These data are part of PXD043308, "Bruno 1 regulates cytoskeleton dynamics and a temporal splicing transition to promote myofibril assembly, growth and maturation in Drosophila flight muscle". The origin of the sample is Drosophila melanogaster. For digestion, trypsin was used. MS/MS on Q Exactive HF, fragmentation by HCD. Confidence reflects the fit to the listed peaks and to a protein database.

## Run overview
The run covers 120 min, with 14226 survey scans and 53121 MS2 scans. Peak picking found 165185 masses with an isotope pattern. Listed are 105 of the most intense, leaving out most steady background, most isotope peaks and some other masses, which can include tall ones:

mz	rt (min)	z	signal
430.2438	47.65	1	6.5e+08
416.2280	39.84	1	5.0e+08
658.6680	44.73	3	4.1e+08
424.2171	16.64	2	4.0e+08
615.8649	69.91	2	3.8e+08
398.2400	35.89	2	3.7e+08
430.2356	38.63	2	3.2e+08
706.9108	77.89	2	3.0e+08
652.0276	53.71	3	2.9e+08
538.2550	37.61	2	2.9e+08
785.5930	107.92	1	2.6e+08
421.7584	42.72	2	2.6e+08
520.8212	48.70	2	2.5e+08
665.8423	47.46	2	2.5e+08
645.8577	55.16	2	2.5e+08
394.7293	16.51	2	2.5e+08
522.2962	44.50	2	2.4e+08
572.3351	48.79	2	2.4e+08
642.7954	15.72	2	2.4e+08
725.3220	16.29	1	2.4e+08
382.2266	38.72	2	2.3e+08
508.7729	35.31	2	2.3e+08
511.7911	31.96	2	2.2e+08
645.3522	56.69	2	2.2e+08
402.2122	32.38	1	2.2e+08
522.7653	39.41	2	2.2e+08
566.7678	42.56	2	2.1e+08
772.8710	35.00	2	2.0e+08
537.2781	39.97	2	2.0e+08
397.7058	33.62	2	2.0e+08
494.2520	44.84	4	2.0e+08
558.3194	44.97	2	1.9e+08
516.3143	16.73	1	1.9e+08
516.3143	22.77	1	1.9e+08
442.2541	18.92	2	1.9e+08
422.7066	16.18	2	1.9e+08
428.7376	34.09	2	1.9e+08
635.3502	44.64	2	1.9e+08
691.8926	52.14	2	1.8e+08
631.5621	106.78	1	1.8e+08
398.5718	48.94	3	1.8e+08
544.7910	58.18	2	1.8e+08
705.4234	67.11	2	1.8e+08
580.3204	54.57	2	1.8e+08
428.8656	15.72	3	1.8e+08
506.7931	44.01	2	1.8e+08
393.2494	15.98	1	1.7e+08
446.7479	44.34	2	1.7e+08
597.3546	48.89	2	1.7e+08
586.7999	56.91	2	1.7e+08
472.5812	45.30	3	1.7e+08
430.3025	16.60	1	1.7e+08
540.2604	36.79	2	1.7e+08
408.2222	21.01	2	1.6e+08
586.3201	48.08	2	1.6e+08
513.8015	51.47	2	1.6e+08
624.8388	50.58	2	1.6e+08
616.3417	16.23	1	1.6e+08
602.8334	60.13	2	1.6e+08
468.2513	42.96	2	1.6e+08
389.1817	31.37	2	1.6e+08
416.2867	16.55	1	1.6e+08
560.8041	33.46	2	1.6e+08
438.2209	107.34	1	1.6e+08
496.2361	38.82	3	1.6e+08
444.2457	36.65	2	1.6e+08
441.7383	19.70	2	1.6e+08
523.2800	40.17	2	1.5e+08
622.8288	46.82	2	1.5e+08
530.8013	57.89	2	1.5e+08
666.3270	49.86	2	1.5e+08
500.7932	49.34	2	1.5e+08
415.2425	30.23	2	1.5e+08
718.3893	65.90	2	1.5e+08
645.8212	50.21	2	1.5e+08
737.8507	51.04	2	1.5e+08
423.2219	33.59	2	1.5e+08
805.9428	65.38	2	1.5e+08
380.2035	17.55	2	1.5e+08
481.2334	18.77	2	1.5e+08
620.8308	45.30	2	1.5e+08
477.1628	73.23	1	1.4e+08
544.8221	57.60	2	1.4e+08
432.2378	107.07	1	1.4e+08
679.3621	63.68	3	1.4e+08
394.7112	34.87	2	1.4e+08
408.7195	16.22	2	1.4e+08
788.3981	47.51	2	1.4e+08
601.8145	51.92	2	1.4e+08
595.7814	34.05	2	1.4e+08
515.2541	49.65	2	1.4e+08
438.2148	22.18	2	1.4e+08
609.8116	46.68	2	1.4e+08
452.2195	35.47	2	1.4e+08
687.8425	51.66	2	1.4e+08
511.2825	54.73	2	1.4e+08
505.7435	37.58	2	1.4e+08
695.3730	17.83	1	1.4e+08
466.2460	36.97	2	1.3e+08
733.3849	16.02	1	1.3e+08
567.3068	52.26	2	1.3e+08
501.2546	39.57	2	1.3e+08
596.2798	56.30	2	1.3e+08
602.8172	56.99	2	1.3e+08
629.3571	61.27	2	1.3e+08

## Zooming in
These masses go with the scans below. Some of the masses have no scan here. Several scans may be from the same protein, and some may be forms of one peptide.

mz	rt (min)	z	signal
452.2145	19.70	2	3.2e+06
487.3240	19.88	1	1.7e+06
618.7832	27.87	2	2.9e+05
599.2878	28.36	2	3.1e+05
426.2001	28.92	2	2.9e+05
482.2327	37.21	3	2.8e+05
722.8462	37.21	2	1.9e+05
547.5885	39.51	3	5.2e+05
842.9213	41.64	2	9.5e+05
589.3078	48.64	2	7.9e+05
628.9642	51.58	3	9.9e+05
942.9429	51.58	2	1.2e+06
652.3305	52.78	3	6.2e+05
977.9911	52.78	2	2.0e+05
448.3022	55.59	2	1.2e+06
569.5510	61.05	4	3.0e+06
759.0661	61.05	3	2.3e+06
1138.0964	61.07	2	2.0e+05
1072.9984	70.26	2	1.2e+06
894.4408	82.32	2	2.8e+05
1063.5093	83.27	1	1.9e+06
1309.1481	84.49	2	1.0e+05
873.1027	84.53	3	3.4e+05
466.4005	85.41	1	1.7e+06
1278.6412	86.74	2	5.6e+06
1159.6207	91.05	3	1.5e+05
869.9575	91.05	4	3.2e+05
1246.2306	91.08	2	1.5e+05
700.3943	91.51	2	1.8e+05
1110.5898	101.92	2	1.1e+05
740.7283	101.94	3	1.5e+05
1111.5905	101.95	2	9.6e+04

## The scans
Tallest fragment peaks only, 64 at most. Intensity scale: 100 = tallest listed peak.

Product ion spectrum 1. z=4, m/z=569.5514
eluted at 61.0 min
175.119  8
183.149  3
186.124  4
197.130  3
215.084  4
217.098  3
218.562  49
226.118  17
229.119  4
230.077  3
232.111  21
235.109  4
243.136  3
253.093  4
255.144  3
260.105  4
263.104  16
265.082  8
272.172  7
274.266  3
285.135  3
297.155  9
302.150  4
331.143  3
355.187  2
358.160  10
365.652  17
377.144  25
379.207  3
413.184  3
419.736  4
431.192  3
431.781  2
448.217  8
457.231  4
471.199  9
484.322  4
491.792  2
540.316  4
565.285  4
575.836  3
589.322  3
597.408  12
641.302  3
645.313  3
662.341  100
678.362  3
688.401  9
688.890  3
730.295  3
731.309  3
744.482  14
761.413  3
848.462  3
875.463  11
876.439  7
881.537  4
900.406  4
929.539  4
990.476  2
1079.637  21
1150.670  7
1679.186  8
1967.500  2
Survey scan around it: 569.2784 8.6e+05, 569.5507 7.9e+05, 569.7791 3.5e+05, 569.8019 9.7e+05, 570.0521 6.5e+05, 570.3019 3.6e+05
Leading candidate: C[+57.0215]VAFHDVAPQAPTHFLVIPR
Conf.: 99%
From: Histidine triad nucleotide binding protein 1, isoform A (HINT1, Q8STA5)
What each peak is: y9 (1079.637), a2 (232.111), b6 2+ (365.652), y6 (744.482), y5 (597.408), internal AFHD (471.199), y12 2+ (688.401), internal APQ (297.155), y1 (175.119), y10 (1150.670), y2 (272.172), y4 (484.322), y9 2+ (540.316), b8 (900.406), prec-NH3 4+ (565.285), y7 (881.537), b2 (260.105), b3 (331.143), b6 (730.295), y2-NH3 (255.144), y10 2+ (575.836), y8 2+ (491.792)
Probable second peptide in the scan: FDNVPWGFR (2+, m/z 569.28): b2 (263.104), b3 (377.144), y3 (379.207), y5 (662.341), y6 (761.413), y8 (990.476)

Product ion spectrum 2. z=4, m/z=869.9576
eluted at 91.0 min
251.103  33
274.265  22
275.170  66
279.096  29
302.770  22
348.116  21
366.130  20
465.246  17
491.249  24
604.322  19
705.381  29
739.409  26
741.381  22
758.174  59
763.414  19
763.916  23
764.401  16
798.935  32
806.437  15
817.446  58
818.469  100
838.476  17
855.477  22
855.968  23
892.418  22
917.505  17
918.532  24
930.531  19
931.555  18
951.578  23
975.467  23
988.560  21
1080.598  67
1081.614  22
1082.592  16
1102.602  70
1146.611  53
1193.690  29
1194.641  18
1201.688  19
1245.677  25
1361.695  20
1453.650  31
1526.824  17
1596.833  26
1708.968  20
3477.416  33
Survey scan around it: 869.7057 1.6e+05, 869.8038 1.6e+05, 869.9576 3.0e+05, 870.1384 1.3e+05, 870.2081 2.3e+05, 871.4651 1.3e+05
Leading candidate: YDSIYIHPSTFELSLLASGSTIELVDHLVAGK with an M+1 precursor
Conf.: 90%
From: Protein deacetylase HDAC6 (HDAC6, M9PJN5)
What each peak is: y10 (1080.598), y3 (275.170), a2 (251.103), y16 2+ (798.935), b12 (1453.650), y11 (1193.690), b2 (279.096), y16 (1596.833), y7 (739.409), internal TFEL (491.249), y9 (951.578), y15 2+ 13C (763.916), y17 2+ (855.477), b7 (892.418), b3-H2O (348.116), b3 (366.130), y15 2+ (763.414), internal LVDH (465.246), y8 (838.476)

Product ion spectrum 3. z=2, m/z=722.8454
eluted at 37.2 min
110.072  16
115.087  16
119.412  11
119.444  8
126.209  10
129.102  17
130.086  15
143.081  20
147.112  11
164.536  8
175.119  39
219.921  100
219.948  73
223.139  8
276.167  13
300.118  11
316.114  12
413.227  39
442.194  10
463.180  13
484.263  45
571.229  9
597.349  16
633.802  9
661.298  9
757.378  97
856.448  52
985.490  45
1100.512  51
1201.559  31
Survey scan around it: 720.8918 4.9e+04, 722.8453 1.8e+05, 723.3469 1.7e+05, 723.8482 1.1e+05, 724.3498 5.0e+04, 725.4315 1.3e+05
Leading candidate: AATTDEVC[+57.0215]LAHTR
Conf.: 99%
From: Protein deacetylase HDAC6 (HDAC6, M9PJN5)
What each peak is: y6 (757.378), y7 (856.448), y9 (1100.512), y4 (484.263), y8 (985.490), y3 (413.227), y1 (175.119), y10 (1201.559), b2 (143.081), y5 (597.349), imm. H (110.072), a2 (115.087), y2 (276.167), b5-H2O (442.194)

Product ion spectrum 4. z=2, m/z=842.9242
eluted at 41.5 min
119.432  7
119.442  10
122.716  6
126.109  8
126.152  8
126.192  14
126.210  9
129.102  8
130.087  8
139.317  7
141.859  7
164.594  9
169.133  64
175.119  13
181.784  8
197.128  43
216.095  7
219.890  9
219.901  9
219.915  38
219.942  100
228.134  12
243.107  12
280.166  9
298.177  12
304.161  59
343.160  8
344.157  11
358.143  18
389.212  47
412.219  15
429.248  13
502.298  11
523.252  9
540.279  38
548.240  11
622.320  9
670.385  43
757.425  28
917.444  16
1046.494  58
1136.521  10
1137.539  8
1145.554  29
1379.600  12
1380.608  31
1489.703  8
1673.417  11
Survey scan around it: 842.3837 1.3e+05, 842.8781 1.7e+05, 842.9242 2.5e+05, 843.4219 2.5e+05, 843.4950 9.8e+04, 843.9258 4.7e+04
Leading candidate: PVTNQVEC[+57.0215]SPALNQK
Conf.: 99%
From: Uncharacterized protein, isoform A (Ar2, Q9VTY2)
What each peak is: a2 (169.133), y9 (1046.494), y3 (389.212), b2 (197.128), y6 (670.385), b5 (540.279), y10 (1145.554), y7 (757.425), y8 (917.444), b4 (412.219), internal NQ (243.107), b3 (298.177), internal QV (228.134), internal TNQ (344.157), y4 (502.298), b5-NH3 (523.252), b6-NH3 (622.320), b3-H2O (280.166), y1-NH3 (130.087), y1-H2O (129.102)

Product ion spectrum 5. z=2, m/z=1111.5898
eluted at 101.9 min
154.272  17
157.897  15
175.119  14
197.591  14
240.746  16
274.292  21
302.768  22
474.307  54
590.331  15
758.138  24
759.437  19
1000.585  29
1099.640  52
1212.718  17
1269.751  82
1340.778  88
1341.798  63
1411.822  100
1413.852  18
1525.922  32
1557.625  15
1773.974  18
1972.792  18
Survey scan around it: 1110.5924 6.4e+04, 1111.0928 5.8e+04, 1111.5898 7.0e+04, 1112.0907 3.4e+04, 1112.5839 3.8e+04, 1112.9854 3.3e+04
Leading candidate: TFDC[+57.0215]ATLAAGLVLQAVDSVLR with an M+2 precursor
Conf.: 90%
From: Protein deacetylase HDAC6 (HDAC6, M9PJN5)
What each peak is: y14 (1411.822), y13 (1340.778), y12 (1269.751), y4 (474.307), y10 (1099.640), y9 (1000.585), y7 (759.437), y11 (1212.718), y1 (175.119)

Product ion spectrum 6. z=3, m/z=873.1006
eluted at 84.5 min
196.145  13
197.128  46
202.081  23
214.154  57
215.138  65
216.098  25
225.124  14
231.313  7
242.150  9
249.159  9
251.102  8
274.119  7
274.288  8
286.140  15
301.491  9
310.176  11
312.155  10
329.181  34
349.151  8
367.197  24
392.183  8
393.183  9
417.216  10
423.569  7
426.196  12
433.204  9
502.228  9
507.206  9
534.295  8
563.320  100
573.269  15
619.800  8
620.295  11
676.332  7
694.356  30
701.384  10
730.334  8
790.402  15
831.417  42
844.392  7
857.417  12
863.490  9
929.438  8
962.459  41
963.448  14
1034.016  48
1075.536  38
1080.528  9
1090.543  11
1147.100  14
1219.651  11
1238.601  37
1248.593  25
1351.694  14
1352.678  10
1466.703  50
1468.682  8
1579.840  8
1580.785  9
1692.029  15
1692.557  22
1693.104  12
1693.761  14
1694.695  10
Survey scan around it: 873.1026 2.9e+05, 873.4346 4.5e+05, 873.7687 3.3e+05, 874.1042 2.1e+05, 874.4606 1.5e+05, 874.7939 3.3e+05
Leading candidate: QLSNFGLDYIDLYLMHMPVGYK
Conf.: 99%
From: Uncharacterized protein, isoform A (Ar2, Q9VTY2)
What each peak is: y5 (563.320), a2 (214.154), y12 (1466.703), internal PV (197.128), y7 (831.417), y8 (962.459), y9 (1075.536), y10 (1238.601), b3 (329.181), y6 (694.356), b11-H2O (1248.593), y3 (367.197), internal SN (202.081), y13 2+ (790.402), b5-NH3 (573.269), internal GLD (286.140), b2-NH3 (225.124), y11 (1351.694), b8-H2O (857.417), b4-NH3 (426.196), y2 (310.176), b3-NH3 (312.155), internal FGLD (433.204), b2 (242.150), internal DYID (507.206), y10 2+ (619.800), internal LDY (392.183), y15 2+ (929.438), internal SNF (349.151)

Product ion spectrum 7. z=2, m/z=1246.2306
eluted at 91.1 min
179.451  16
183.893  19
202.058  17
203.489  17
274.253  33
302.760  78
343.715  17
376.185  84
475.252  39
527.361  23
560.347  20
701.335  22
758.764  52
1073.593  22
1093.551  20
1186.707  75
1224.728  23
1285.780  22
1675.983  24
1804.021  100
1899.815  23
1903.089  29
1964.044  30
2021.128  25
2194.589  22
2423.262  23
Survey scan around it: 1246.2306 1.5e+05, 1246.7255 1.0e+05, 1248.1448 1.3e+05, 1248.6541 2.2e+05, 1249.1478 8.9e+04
Leading candidate: no peptide assigned

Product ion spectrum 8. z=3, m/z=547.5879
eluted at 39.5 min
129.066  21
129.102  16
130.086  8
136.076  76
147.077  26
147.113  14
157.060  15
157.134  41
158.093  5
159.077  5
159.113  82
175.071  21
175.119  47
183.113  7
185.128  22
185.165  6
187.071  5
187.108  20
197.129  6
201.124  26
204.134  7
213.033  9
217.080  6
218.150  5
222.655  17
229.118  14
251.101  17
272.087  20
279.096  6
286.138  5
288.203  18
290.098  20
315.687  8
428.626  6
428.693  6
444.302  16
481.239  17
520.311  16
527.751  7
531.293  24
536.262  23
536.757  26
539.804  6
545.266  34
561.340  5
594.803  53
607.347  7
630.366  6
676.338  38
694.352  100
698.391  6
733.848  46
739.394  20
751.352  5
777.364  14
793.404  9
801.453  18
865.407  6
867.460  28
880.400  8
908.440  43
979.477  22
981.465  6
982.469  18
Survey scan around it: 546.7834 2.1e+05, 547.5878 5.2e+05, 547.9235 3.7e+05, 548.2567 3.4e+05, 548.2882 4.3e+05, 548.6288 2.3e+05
Leading candidate: SSDYVQSEDADIRR
Conf.: 99%
From: Angiotensin-converting enzyme-related protein (Acer, Q9VLJ6)
What each peak is: imm. Y (136.076), y10 2+ (594.803), y1 (175.119), y12 2+ (733.848), y11 2+ (676.338), y9 2+ (545.266), internal DI-CO (201.124), y9-NH3 2+ (536.757), a2 (147.077), y9-H2O 2+ (536.262), b2 (175.071), b3-H2O (272.087), b3 (290.098), y8 2+ (481.239), y3 2+ (222.655), internal DY-CO (251.101), y3 (444.302), b2-H2O (157.060), internal DI (229.118), y13 2+ (777.364), y5 2+ (315.687), y5 (630.366), internal SE (217.080), internal DY (279.096), internal DA (187.071), internal DA-CO (159.077), y1-NH3 (158.093)
Probable second peptide in the scan: IADGESPIYK (2+, m/z 546.78): y1 (147.113), b2 (185.128), y4 (520.311), y5 (607.347), y7 (793.404), y8 (908.440), y9 (979.477)

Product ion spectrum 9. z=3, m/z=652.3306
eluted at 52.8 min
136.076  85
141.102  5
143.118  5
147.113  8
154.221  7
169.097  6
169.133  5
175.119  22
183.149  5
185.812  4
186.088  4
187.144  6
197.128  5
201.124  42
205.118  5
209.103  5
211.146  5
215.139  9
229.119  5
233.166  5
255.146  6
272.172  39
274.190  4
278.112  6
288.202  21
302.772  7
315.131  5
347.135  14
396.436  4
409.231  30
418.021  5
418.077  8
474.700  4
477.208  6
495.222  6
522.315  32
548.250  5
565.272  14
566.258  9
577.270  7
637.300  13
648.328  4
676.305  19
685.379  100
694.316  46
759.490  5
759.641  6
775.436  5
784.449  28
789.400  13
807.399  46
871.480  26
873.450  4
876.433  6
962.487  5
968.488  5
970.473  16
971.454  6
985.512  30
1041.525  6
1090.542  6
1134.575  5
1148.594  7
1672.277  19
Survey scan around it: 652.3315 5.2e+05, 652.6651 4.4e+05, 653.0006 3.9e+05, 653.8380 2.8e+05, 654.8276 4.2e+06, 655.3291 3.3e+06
Leading candidate: ELHDAAGIYNSVYLHPR
Conf.: 99%
From: Protein deacetylase HDAC6 (HDAC6, M9PJN5)
What each peak is: y5 (685.379), imm. Y (136.076), b8 (807.399), b7 (694.316), y2 (272.172), y4 (522.315), y8 (985.512), y3 (409.231), y6 (784.449), y7 (871.480), y1 (175.119), b7-H2O (676.305), b9 (970.473), b6 (637.300), a2 (215.139), b5 (566.258), b11-H2O 2+ (577.270), y9 (1148.594), y2-NH3 (255.146), b4-H2O (477.208), internal YN (278.112), b4 (495.222), b5-H2O (548.250), y8-NH3 (968.488), y3 2+ (205.118), internal DAAG (315.131)

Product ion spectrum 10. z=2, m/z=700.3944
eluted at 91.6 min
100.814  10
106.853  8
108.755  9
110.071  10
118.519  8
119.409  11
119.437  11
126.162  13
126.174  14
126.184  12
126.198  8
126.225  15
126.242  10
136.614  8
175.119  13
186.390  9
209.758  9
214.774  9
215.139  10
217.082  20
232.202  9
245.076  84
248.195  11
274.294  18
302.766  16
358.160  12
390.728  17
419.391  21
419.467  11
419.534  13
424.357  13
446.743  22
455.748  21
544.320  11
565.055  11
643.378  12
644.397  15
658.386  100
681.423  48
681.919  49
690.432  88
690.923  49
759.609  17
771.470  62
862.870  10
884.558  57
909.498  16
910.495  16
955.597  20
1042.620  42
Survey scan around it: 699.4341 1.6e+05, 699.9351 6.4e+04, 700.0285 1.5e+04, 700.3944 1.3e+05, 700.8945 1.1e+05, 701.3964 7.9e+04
Leading candidate: DELSALIGAILER
Conf.: 99%
From: Stretchin-Mlck, isoform U (Strn-Mlck, A0A0B4KG35)
What each peak is: y6 (658.386), b2 (245.076), y7 (771.470), y8 (884.558), y10 (1042.620), a2 (217.082), y9 (955.597), y1 (175.119), b3 (358.160)

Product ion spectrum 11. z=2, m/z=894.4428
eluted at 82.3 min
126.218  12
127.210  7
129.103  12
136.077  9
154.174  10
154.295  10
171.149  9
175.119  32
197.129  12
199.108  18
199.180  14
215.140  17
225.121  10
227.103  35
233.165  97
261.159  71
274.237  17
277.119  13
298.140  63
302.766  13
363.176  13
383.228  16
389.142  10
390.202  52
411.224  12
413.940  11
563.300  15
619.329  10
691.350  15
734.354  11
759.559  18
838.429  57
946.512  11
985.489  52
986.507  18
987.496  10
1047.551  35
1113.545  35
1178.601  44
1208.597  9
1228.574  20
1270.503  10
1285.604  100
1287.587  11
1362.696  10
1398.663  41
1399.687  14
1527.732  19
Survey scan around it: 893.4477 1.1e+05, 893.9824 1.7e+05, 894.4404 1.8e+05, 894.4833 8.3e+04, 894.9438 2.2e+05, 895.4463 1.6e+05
Leading candidate: LFELGDQFFQSLGMR
Conf.: 99%
From: Angiotensin-converting enzyme-related protein (Acer, Q9VLJ6)
What each peak is: y11 (1285.604), a2 (233.165), b2 (261.159), y7 (838.429), y8 (985.489), b3 (390.202), y12 (1398.663), y9 (1113.545), y1 (175.119), y10 (1228.574), y13 (1527.732), y6 (691.350), y5 (563.300), internal FE (277.119), y3 (363.176)
Probable second peptide in the scan: VVPEAIMTVIDEELTK (2+, m/z 893.98): y5 (619.329), y6 (734.354), y8 (946.512), y9 (1047.551), y10 (1178.601)

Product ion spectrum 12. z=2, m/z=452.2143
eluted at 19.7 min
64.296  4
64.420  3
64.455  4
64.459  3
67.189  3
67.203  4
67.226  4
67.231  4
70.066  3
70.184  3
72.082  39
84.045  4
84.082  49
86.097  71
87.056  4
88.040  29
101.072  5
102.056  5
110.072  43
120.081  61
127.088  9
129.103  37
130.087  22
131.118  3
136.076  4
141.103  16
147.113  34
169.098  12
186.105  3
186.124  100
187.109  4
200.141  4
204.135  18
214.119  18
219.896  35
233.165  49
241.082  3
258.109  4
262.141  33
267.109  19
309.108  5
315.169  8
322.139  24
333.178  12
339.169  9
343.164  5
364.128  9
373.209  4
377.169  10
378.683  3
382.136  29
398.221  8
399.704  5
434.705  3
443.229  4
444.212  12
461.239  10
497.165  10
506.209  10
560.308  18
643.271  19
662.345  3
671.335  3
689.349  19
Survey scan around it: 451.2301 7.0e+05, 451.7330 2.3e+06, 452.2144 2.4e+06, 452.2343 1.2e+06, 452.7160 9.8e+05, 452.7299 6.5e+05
Leading candidate: FIHEDDK
Conf.: 99%
From: Histidine triad nucleotide binding protein 1, isoform A (HINT1, Q8STA5)
What each peak is: imm. L/I (86.097), imm. F (120.081), imm. K-NH3 (84.082), a2 (233.165), imm. H (110.072), y1-H2O (129.103), y1 (147.113), y2 (262.141), imm. D (88.040), internal HED (382.136), y5 2+ (322.139), y1-NH3 (130.087), y5 (643.271), y4 (506.209), internal HEDD (497.165), y3 (377.169), internal HED-H2O (364.128), b3 (398.221), imm. E (102.056), imm. E-H2O (84.045), y6 2+ (378.683)
Probable second peptide in the scan: NVEVQEGK (2+, m/z 451.73): y2 (204.135), b2 (214.119), y3 (333.178), b3 (343.164), y4 (461.239), y5 (560.308), y6 (689.349)

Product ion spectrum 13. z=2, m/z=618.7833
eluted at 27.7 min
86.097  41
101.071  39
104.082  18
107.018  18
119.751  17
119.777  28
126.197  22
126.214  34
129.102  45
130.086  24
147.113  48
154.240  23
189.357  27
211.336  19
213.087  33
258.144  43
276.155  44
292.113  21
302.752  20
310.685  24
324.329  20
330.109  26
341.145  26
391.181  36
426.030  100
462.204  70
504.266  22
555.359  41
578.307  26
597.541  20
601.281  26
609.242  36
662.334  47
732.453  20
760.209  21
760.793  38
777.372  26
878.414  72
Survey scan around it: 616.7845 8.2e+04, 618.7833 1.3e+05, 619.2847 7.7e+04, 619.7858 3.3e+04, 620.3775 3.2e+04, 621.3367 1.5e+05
Leading candidate: ETQTDSAIDEK
Conf.: 99%
From: Stretchin-Mlck, isoform U (Strn-Mlck, A0A0B4KG35)
What each peak is: y8 (878.414), y1 (147.113), y6 (662.334), y1-H2O (129.102), y2 (276.155), y2-H2O (258.144), imm. L/I (86.097), imm. Q (101.071), y3 (391.181), b2-H2O (213.087), y7 (777.372), b3-H2O (341.145), y1-NH3 (130.086), y4 (504.266)

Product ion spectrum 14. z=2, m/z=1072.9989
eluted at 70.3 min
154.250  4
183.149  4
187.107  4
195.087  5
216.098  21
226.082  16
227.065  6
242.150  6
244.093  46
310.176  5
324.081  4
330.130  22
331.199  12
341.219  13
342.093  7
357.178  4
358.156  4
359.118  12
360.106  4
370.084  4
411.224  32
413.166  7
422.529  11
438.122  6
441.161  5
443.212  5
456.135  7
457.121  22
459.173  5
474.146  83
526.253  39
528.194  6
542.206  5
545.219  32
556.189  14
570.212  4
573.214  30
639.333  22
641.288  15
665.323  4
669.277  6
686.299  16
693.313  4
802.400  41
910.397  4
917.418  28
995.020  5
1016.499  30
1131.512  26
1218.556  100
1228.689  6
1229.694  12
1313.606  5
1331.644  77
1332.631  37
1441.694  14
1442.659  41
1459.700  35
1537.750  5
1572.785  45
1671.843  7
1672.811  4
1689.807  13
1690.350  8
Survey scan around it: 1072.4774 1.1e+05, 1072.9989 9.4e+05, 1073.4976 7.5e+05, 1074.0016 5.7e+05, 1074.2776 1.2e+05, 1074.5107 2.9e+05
Leading candidate: NEDDVLQLSDVDYLDTYK
Conf.: 99%
From: Uncharacterized protein, isoform A (Ar2, Q9VTY2)
What each peak is: y10 (1218.556), b4 (474.146), y11 (1331.644), b2 (244.093), y13 (1572.785), y6 (802.400), y12-NH3 (1442.659), y4 (526.253), y12 (1459.700), y3 (411.224), a5 (545.219), y8 (1016.499), b5 (573.214), y7 (917.418), y9 (1131.512), b4-NH3 (457.121), y5 (639.333), internal DDV (330.130), a2 (216.098), b2-H2O (226.082), b6 (686.299), b5-NH3 (556.189), y12-H2O (1441.694), internal VLQ (341.219), b3 (359.118), y14 (1671.843), b3-NH3 (342.093), b4-H2O (456.135), internal LQ (242.150), b2-NH3 (227.065), b6-NH3 (669.277), y2 (310.176), internal DDVL (443.212), y11-H2O (1313.606), internal EDDV (459.173), internal EDD (360.106)

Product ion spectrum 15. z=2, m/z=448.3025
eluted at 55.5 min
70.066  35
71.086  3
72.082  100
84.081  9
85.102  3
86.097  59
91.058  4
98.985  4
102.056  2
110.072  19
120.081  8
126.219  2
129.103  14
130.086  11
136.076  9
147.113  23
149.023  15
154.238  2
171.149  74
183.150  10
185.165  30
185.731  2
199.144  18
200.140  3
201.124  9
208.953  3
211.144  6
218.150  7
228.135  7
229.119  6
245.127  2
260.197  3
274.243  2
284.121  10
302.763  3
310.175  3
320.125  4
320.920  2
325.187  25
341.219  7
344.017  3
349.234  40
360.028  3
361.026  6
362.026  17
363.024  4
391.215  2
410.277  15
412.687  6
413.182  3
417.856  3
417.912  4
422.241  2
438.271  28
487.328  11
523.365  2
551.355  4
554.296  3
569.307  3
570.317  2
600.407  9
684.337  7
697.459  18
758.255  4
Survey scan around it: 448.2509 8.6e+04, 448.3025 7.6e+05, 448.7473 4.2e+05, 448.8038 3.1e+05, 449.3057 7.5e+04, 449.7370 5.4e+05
Leading candidate: VVPLNLIK
Conf.: 95%
From: Uncharacterized protein, isoform A (Ar2, Q9VTY2)
What each peak is: imm. V (72.082), a2 (171.149), imm. L/I (86.097), y6 2+ (349.234), imm. P (70.066), internal PLNL (438.271), internal PLN (325.187), y1 (147.113), y6 (697.459), b2 (199.144), y1-H2O (129.103), y4 (487.328), y1-NH3 (130.086), internal PL-CO (183.150), y5 (600.407), imm. K-NH3 (84.081), internal LNL (341.219), internal LN (228.135), internal PL (211.144), internal PLNLI (551.355), y2 (260.197), internal LN-CO (200.140)

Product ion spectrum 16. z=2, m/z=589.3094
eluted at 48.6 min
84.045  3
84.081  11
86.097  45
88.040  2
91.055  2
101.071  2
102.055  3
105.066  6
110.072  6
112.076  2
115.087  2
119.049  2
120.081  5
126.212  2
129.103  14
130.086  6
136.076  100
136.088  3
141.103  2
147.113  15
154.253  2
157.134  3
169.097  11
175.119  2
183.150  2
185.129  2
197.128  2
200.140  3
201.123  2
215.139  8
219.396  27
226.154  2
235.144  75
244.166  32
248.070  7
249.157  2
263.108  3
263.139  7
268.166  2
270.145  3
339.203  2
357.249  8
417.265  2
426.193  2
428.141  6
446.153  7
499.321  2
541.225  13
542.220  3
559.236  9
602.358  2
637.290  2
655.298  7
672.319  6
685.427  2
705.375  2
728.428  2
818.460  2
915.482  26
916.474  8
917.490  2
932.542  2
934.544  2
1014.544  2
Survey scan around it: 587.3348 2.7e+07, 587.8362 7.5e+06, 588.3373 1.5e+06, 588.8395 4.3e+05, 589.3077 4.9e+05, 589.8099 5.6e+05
Leading candidate: YVDDNTLLPK
Conf.: 99%
From: Uncharacterized protein, isoform A (Ar2, Q9VTY2)
What each peak is: imm. Y (136.076), a2 (235.144), imm. L/I (86.097), y2 (244.166), y8 (915.482), y1 (147.113), y1-H2O (129.103), imm. K-NH3 (84.081), y3 (357.249), internal TL (215.139), b2 (263.139), internal DDNT (446.153), y1-NH3 (130.086), y9 (1014.544), y2-H2O (226.154), internal TL-H2O (197.128), y6 (685.427), imm. D (88.040)

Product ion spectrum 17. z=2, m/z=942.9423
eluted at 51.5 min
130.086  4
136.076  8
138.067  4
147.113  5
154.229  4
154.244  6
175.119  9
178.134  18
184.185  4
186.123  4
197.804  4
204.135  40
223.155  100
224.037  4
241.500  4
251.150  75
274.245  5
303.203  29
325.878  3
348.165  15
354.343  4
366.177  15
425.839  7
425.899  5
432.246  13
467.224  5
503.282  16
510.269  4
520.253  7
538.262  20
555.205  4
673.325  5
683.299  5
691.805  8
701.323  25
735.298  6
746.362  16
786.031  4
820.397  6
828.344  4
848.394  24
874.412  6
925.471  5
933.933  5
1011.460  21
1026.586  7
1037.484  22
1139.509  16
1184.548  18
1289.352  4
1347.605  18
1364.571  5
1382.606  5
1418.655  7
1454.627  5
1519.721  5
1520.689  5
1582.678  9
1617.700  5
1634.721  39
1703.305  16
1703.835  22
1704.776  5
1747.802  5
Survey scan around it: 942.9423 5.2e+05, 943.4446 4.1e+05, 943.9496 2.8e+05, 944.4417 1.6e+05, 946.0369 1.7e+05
Leading candidate: HIDTAYFYQNEAEVGK
Conf.: 99%
From: Uncharacterized protein, isoform A (Ar2, Q9VTY2)
What each peak is: a2 (223.155), b2 (251.150), y2 (204.135), y14 (1634.721), y3 (303.203), b6 (701.323), b7 (848.394), y9 (1037.484), b8 (1011.460), b5 (538.262), y10 (1184.548), y11 (1347.605), y7 (746.362), y5 (503.282), b9 (1139.509), b3 (366.177), b3-H2O (348.165), y4 (432.246), b13 (1582.678), imm. Y (136.076), b11 2+ (691.805), b5-H2O (520.253), y12 (1418.655), a7 (820.397), y8 (874.412), y14-NH3 (1617.700), b4 (467.224), b11-NH3 2+ (683.299), b11 (1382.606), a6 (673.325), b11-H2O (1364.571), y15 (1747.802), y13 (1519.721), y1 (147.113), prec-H2O 2+ (933.933), y2-H2O (186.123), y1-NH3 (130.086), a5 (510.269)

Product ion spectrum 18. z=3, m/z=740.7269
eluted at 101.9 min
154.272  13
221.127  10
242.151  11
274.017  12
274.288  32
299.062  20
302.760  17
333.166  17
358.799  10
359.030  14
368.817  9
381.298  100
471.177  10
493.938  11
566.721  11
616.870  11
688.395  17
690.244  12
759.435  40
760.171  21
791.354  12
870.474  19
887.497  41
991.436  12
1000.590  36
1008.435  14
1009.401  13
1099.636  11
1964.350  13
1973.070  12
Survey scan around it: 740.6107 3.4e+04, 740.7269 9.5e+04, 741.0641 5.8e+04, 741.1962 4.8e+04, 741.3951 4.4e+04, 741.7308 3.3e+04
Leading candidate: TFDC[+57.0215]ATLAAGLVLQAVDSVLR
Conf.: 90%
From: Protein deacetylase HDAC6 (HDAC6, M9PJN5)
What each peak is: y8 (887.497), y7 (759.435), y9 (1000.590), y8-NH3 (870.474), y6 (688.395), b10 (1008.435), b7-H2O (791.354), internal AGL (242.151), y10 (1099.636), a2 (221.127)

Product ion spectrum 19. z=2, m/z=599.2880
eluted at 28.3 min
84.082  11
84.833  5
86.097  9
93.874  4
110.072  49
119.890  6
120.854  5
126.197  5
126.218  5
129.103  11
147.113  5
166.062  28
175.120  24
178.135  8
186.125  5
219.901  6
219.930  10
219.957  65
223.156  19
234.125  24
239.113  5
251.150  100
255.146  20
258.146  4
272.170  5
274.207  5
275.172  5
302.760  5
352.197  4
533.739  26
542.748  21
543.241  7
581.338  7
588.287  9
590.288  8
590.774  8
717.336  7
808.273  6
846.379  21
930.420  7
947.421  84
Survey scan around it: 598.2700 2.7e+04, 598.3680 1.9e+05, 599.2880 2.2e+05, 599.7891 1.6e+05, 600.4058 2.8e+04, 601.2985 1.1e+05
Leading candidate: LHTEEHFER
Conf.: 99%
From: Protein deacetylase HDAC6 (HDAC6, M9PJN5)
What each peak is: b2 (251.150), y7 (947.421), imm. H (110.072), y8-H2O 2+ (533.739), y1 (175.120), y6 (846.379), y8 2+ (542.748), a2 (223.156), y4 (588.287), imm. L/I (86.097), prec-H2O 2+ (590.288), prec-NH3 2+ (590.774), y5 (717.336), internal HT (239.113), b3 (352.197)

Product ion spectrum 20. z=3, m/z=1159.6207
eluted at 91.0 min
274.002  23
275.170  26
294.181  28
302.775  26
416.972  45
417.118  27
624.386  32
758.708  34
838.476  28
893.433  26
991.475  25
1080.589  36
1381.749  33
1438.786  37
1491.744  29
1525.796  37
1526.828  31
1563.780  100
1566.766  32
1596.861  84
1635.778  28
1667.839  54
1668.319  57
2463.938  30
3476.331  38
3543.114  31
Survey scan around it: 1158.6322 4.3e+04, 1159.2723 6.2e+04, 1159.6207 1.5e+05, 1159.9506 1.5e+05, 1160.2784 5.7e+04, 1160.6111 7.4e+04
Leading candidate: YDSIYIHPSTFELSLLASGSTIELVDHLVAGK with an M+1 precursor
Conf.: 90%
From: Protein deacetylase HDAC6 (HDAC6, M9PJN5)
What each peak is: y16 (1596.861), y14 (1438.786), y15 (1525.796), y10 (1080.589), y13 (1381.749), y6 (624.386), b13 (1566.766), y8 (838.476), b14-H2O (1635.778), y3 (275.170)

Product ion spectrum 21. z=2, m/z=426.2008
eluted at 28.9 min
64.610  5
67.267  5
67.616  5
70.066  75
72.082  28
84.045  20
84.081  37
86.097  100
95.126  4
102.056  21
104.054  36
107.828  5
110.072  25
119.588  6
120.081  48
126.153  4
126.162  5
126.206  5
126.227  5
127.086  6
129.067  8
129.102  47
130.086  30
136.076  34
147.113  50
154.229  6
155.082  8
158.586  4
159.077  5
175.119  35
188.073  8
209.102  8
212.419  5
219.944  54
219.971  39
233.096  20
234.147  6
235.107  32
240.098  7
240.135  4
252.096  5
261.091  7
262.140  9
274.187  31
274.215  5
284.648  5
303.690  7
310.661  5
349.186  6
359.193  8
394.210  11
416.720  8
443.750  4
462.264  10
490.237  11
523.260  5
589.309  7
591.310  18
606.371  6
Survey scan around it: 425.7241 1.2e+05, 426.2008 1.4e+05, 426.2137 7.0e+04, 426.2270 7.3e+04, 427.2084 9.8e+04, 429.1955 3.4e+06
Leading candidate: MEELSSR
Conf.: 90%
From: Protein deacetylase HDAC6 (HDAC6, M9PJN5)
What each peak is: imm. L/I (86.097), imm. M (104.054), y1 (175.119), imm. E (102.056), imm. E-H2O (84.045), a2 (233.096), y5 (591.310), y4 (462.264), b2 (261.091), y3 (349.186)

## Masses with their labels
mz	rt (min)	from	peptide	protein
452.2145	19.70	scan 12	FIHEDDK	HINT1
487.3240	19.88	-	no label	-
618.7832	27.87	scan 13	ETQTDSAIDEK	Strn-Mlck
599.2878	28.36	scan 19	LHTEEHFER	HDAC6
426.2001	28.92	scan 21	MEELSSR	HDAC6
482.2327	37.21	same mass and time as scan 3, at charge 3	AATTDEVC[+57.0215]LAHTR	HDAC6
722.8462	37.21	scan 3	AATTDEVC[+57.0215]LAHTR	HDAC6
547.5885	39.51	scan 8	SSDYVQSEDADIRR	Acer
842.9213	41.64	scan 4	PVTNQVEC[+57.0215]SPALNQK	Ar2
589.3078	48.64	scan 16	YVDDNTLLPK	Ar2
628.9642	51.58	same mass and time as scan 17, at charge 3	HIDTAYFYQNEAEVGK	Ar2
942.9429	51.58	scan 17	HIDTAYFYQNEAEVGK	Ar2
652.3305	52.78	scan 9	ELHDAAGIYNSVYLHPR	HDAC6
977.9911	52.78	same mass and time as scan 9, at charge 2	ELHDAAGIYNSVYLHPR	HDAC6
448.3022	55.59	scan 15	VVPLNLIK	Ar2
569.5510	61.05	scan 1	C[+57.0215]VAFHDVAPQAPTHFLVIPR	HINT1
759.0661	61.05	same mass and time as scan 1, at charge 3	C[+57.0215]VAFHDVAPQAPTHFLVIPR	HINT1
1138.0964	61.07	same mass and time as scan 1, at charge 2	C[+57.0215]VAFHDVAPQAPTHFLVIPR	HINT1
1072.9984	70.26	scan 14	NEDDVLQLSDVDYLDTYK	Ar2
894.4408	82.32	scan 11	LFELGDQFFQSLGMR	Acer
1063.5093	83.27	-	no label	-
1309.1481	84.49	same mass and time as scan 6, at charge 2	QLSNFGLDYIDLYLMHMPVGYK	Ar2
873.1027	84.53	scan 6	QLSNFGLDYIDLYLMHMPVGYK	Ar2
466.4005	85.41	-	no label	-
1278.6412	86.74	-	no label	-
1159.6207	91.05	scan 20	YDSIYIHPSTFELSLLASGSTIELVDHLVAGK with an M+1 precursor	HDAC6
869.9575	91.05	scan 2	YDSIYIHPSTFELSLLASGSTIELVDHLVAGK with an M+1 precursor	HDAC6
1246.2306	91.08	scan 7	no label	-
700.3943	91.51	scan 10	DELSALIGAILER	Strn-Mlck
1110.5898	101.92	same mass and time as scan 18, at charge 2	TFDC[+57.0215]ATLAAGLVLQAVDSVLR	HDAC6
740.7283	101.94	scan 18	TFDC[+57.0215]ATLAAGLVLQAVDSVLR	HDAC6
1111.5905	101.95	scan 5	TFDC[+57.0215]ATLAAGLVLQAVDSVLR with an M+2 precursor	HDAC6

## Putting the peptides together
- Scans 1 and 12: 2 peptides of Histidine triad nucleotide binding protein 1, isoform A (HINT1, Q8STA5). These scans cover residues 55-81 of its 150 residues.
- Scans 2, 3, 5, 9, 18, 19, 20 and 21: 6 peptides of Protein deacetylase HDAC6 (HDAC6, M9PJN5). These scans cover residues 164-172, 185-223, 583-595 and 611-648 of its 1179 residues.
- Scans 4, 6, 14, 15, 16 and 17: 6 peptides of Uncharacterized protein, isoform A (Ar2, Q9VTY2). These scans cover residues 44-59, 98-147, 182-196 and 297-304 of its 317 residues.
- Scans 8 and 11: 2 peptides of Angiotensin-converting enzyme-related protein (Acer, Q9VLJ6). These scans cover residues 91-104 and 308-322 of its 630 residues.
- Scans 10 and 13: 2 peptides of Stretchin-Mlck, isoform U (Strn-Mlck, A0A0B4KG35). These scans cover residues 1422-1434 and 3673-3683 of its 8255 residues.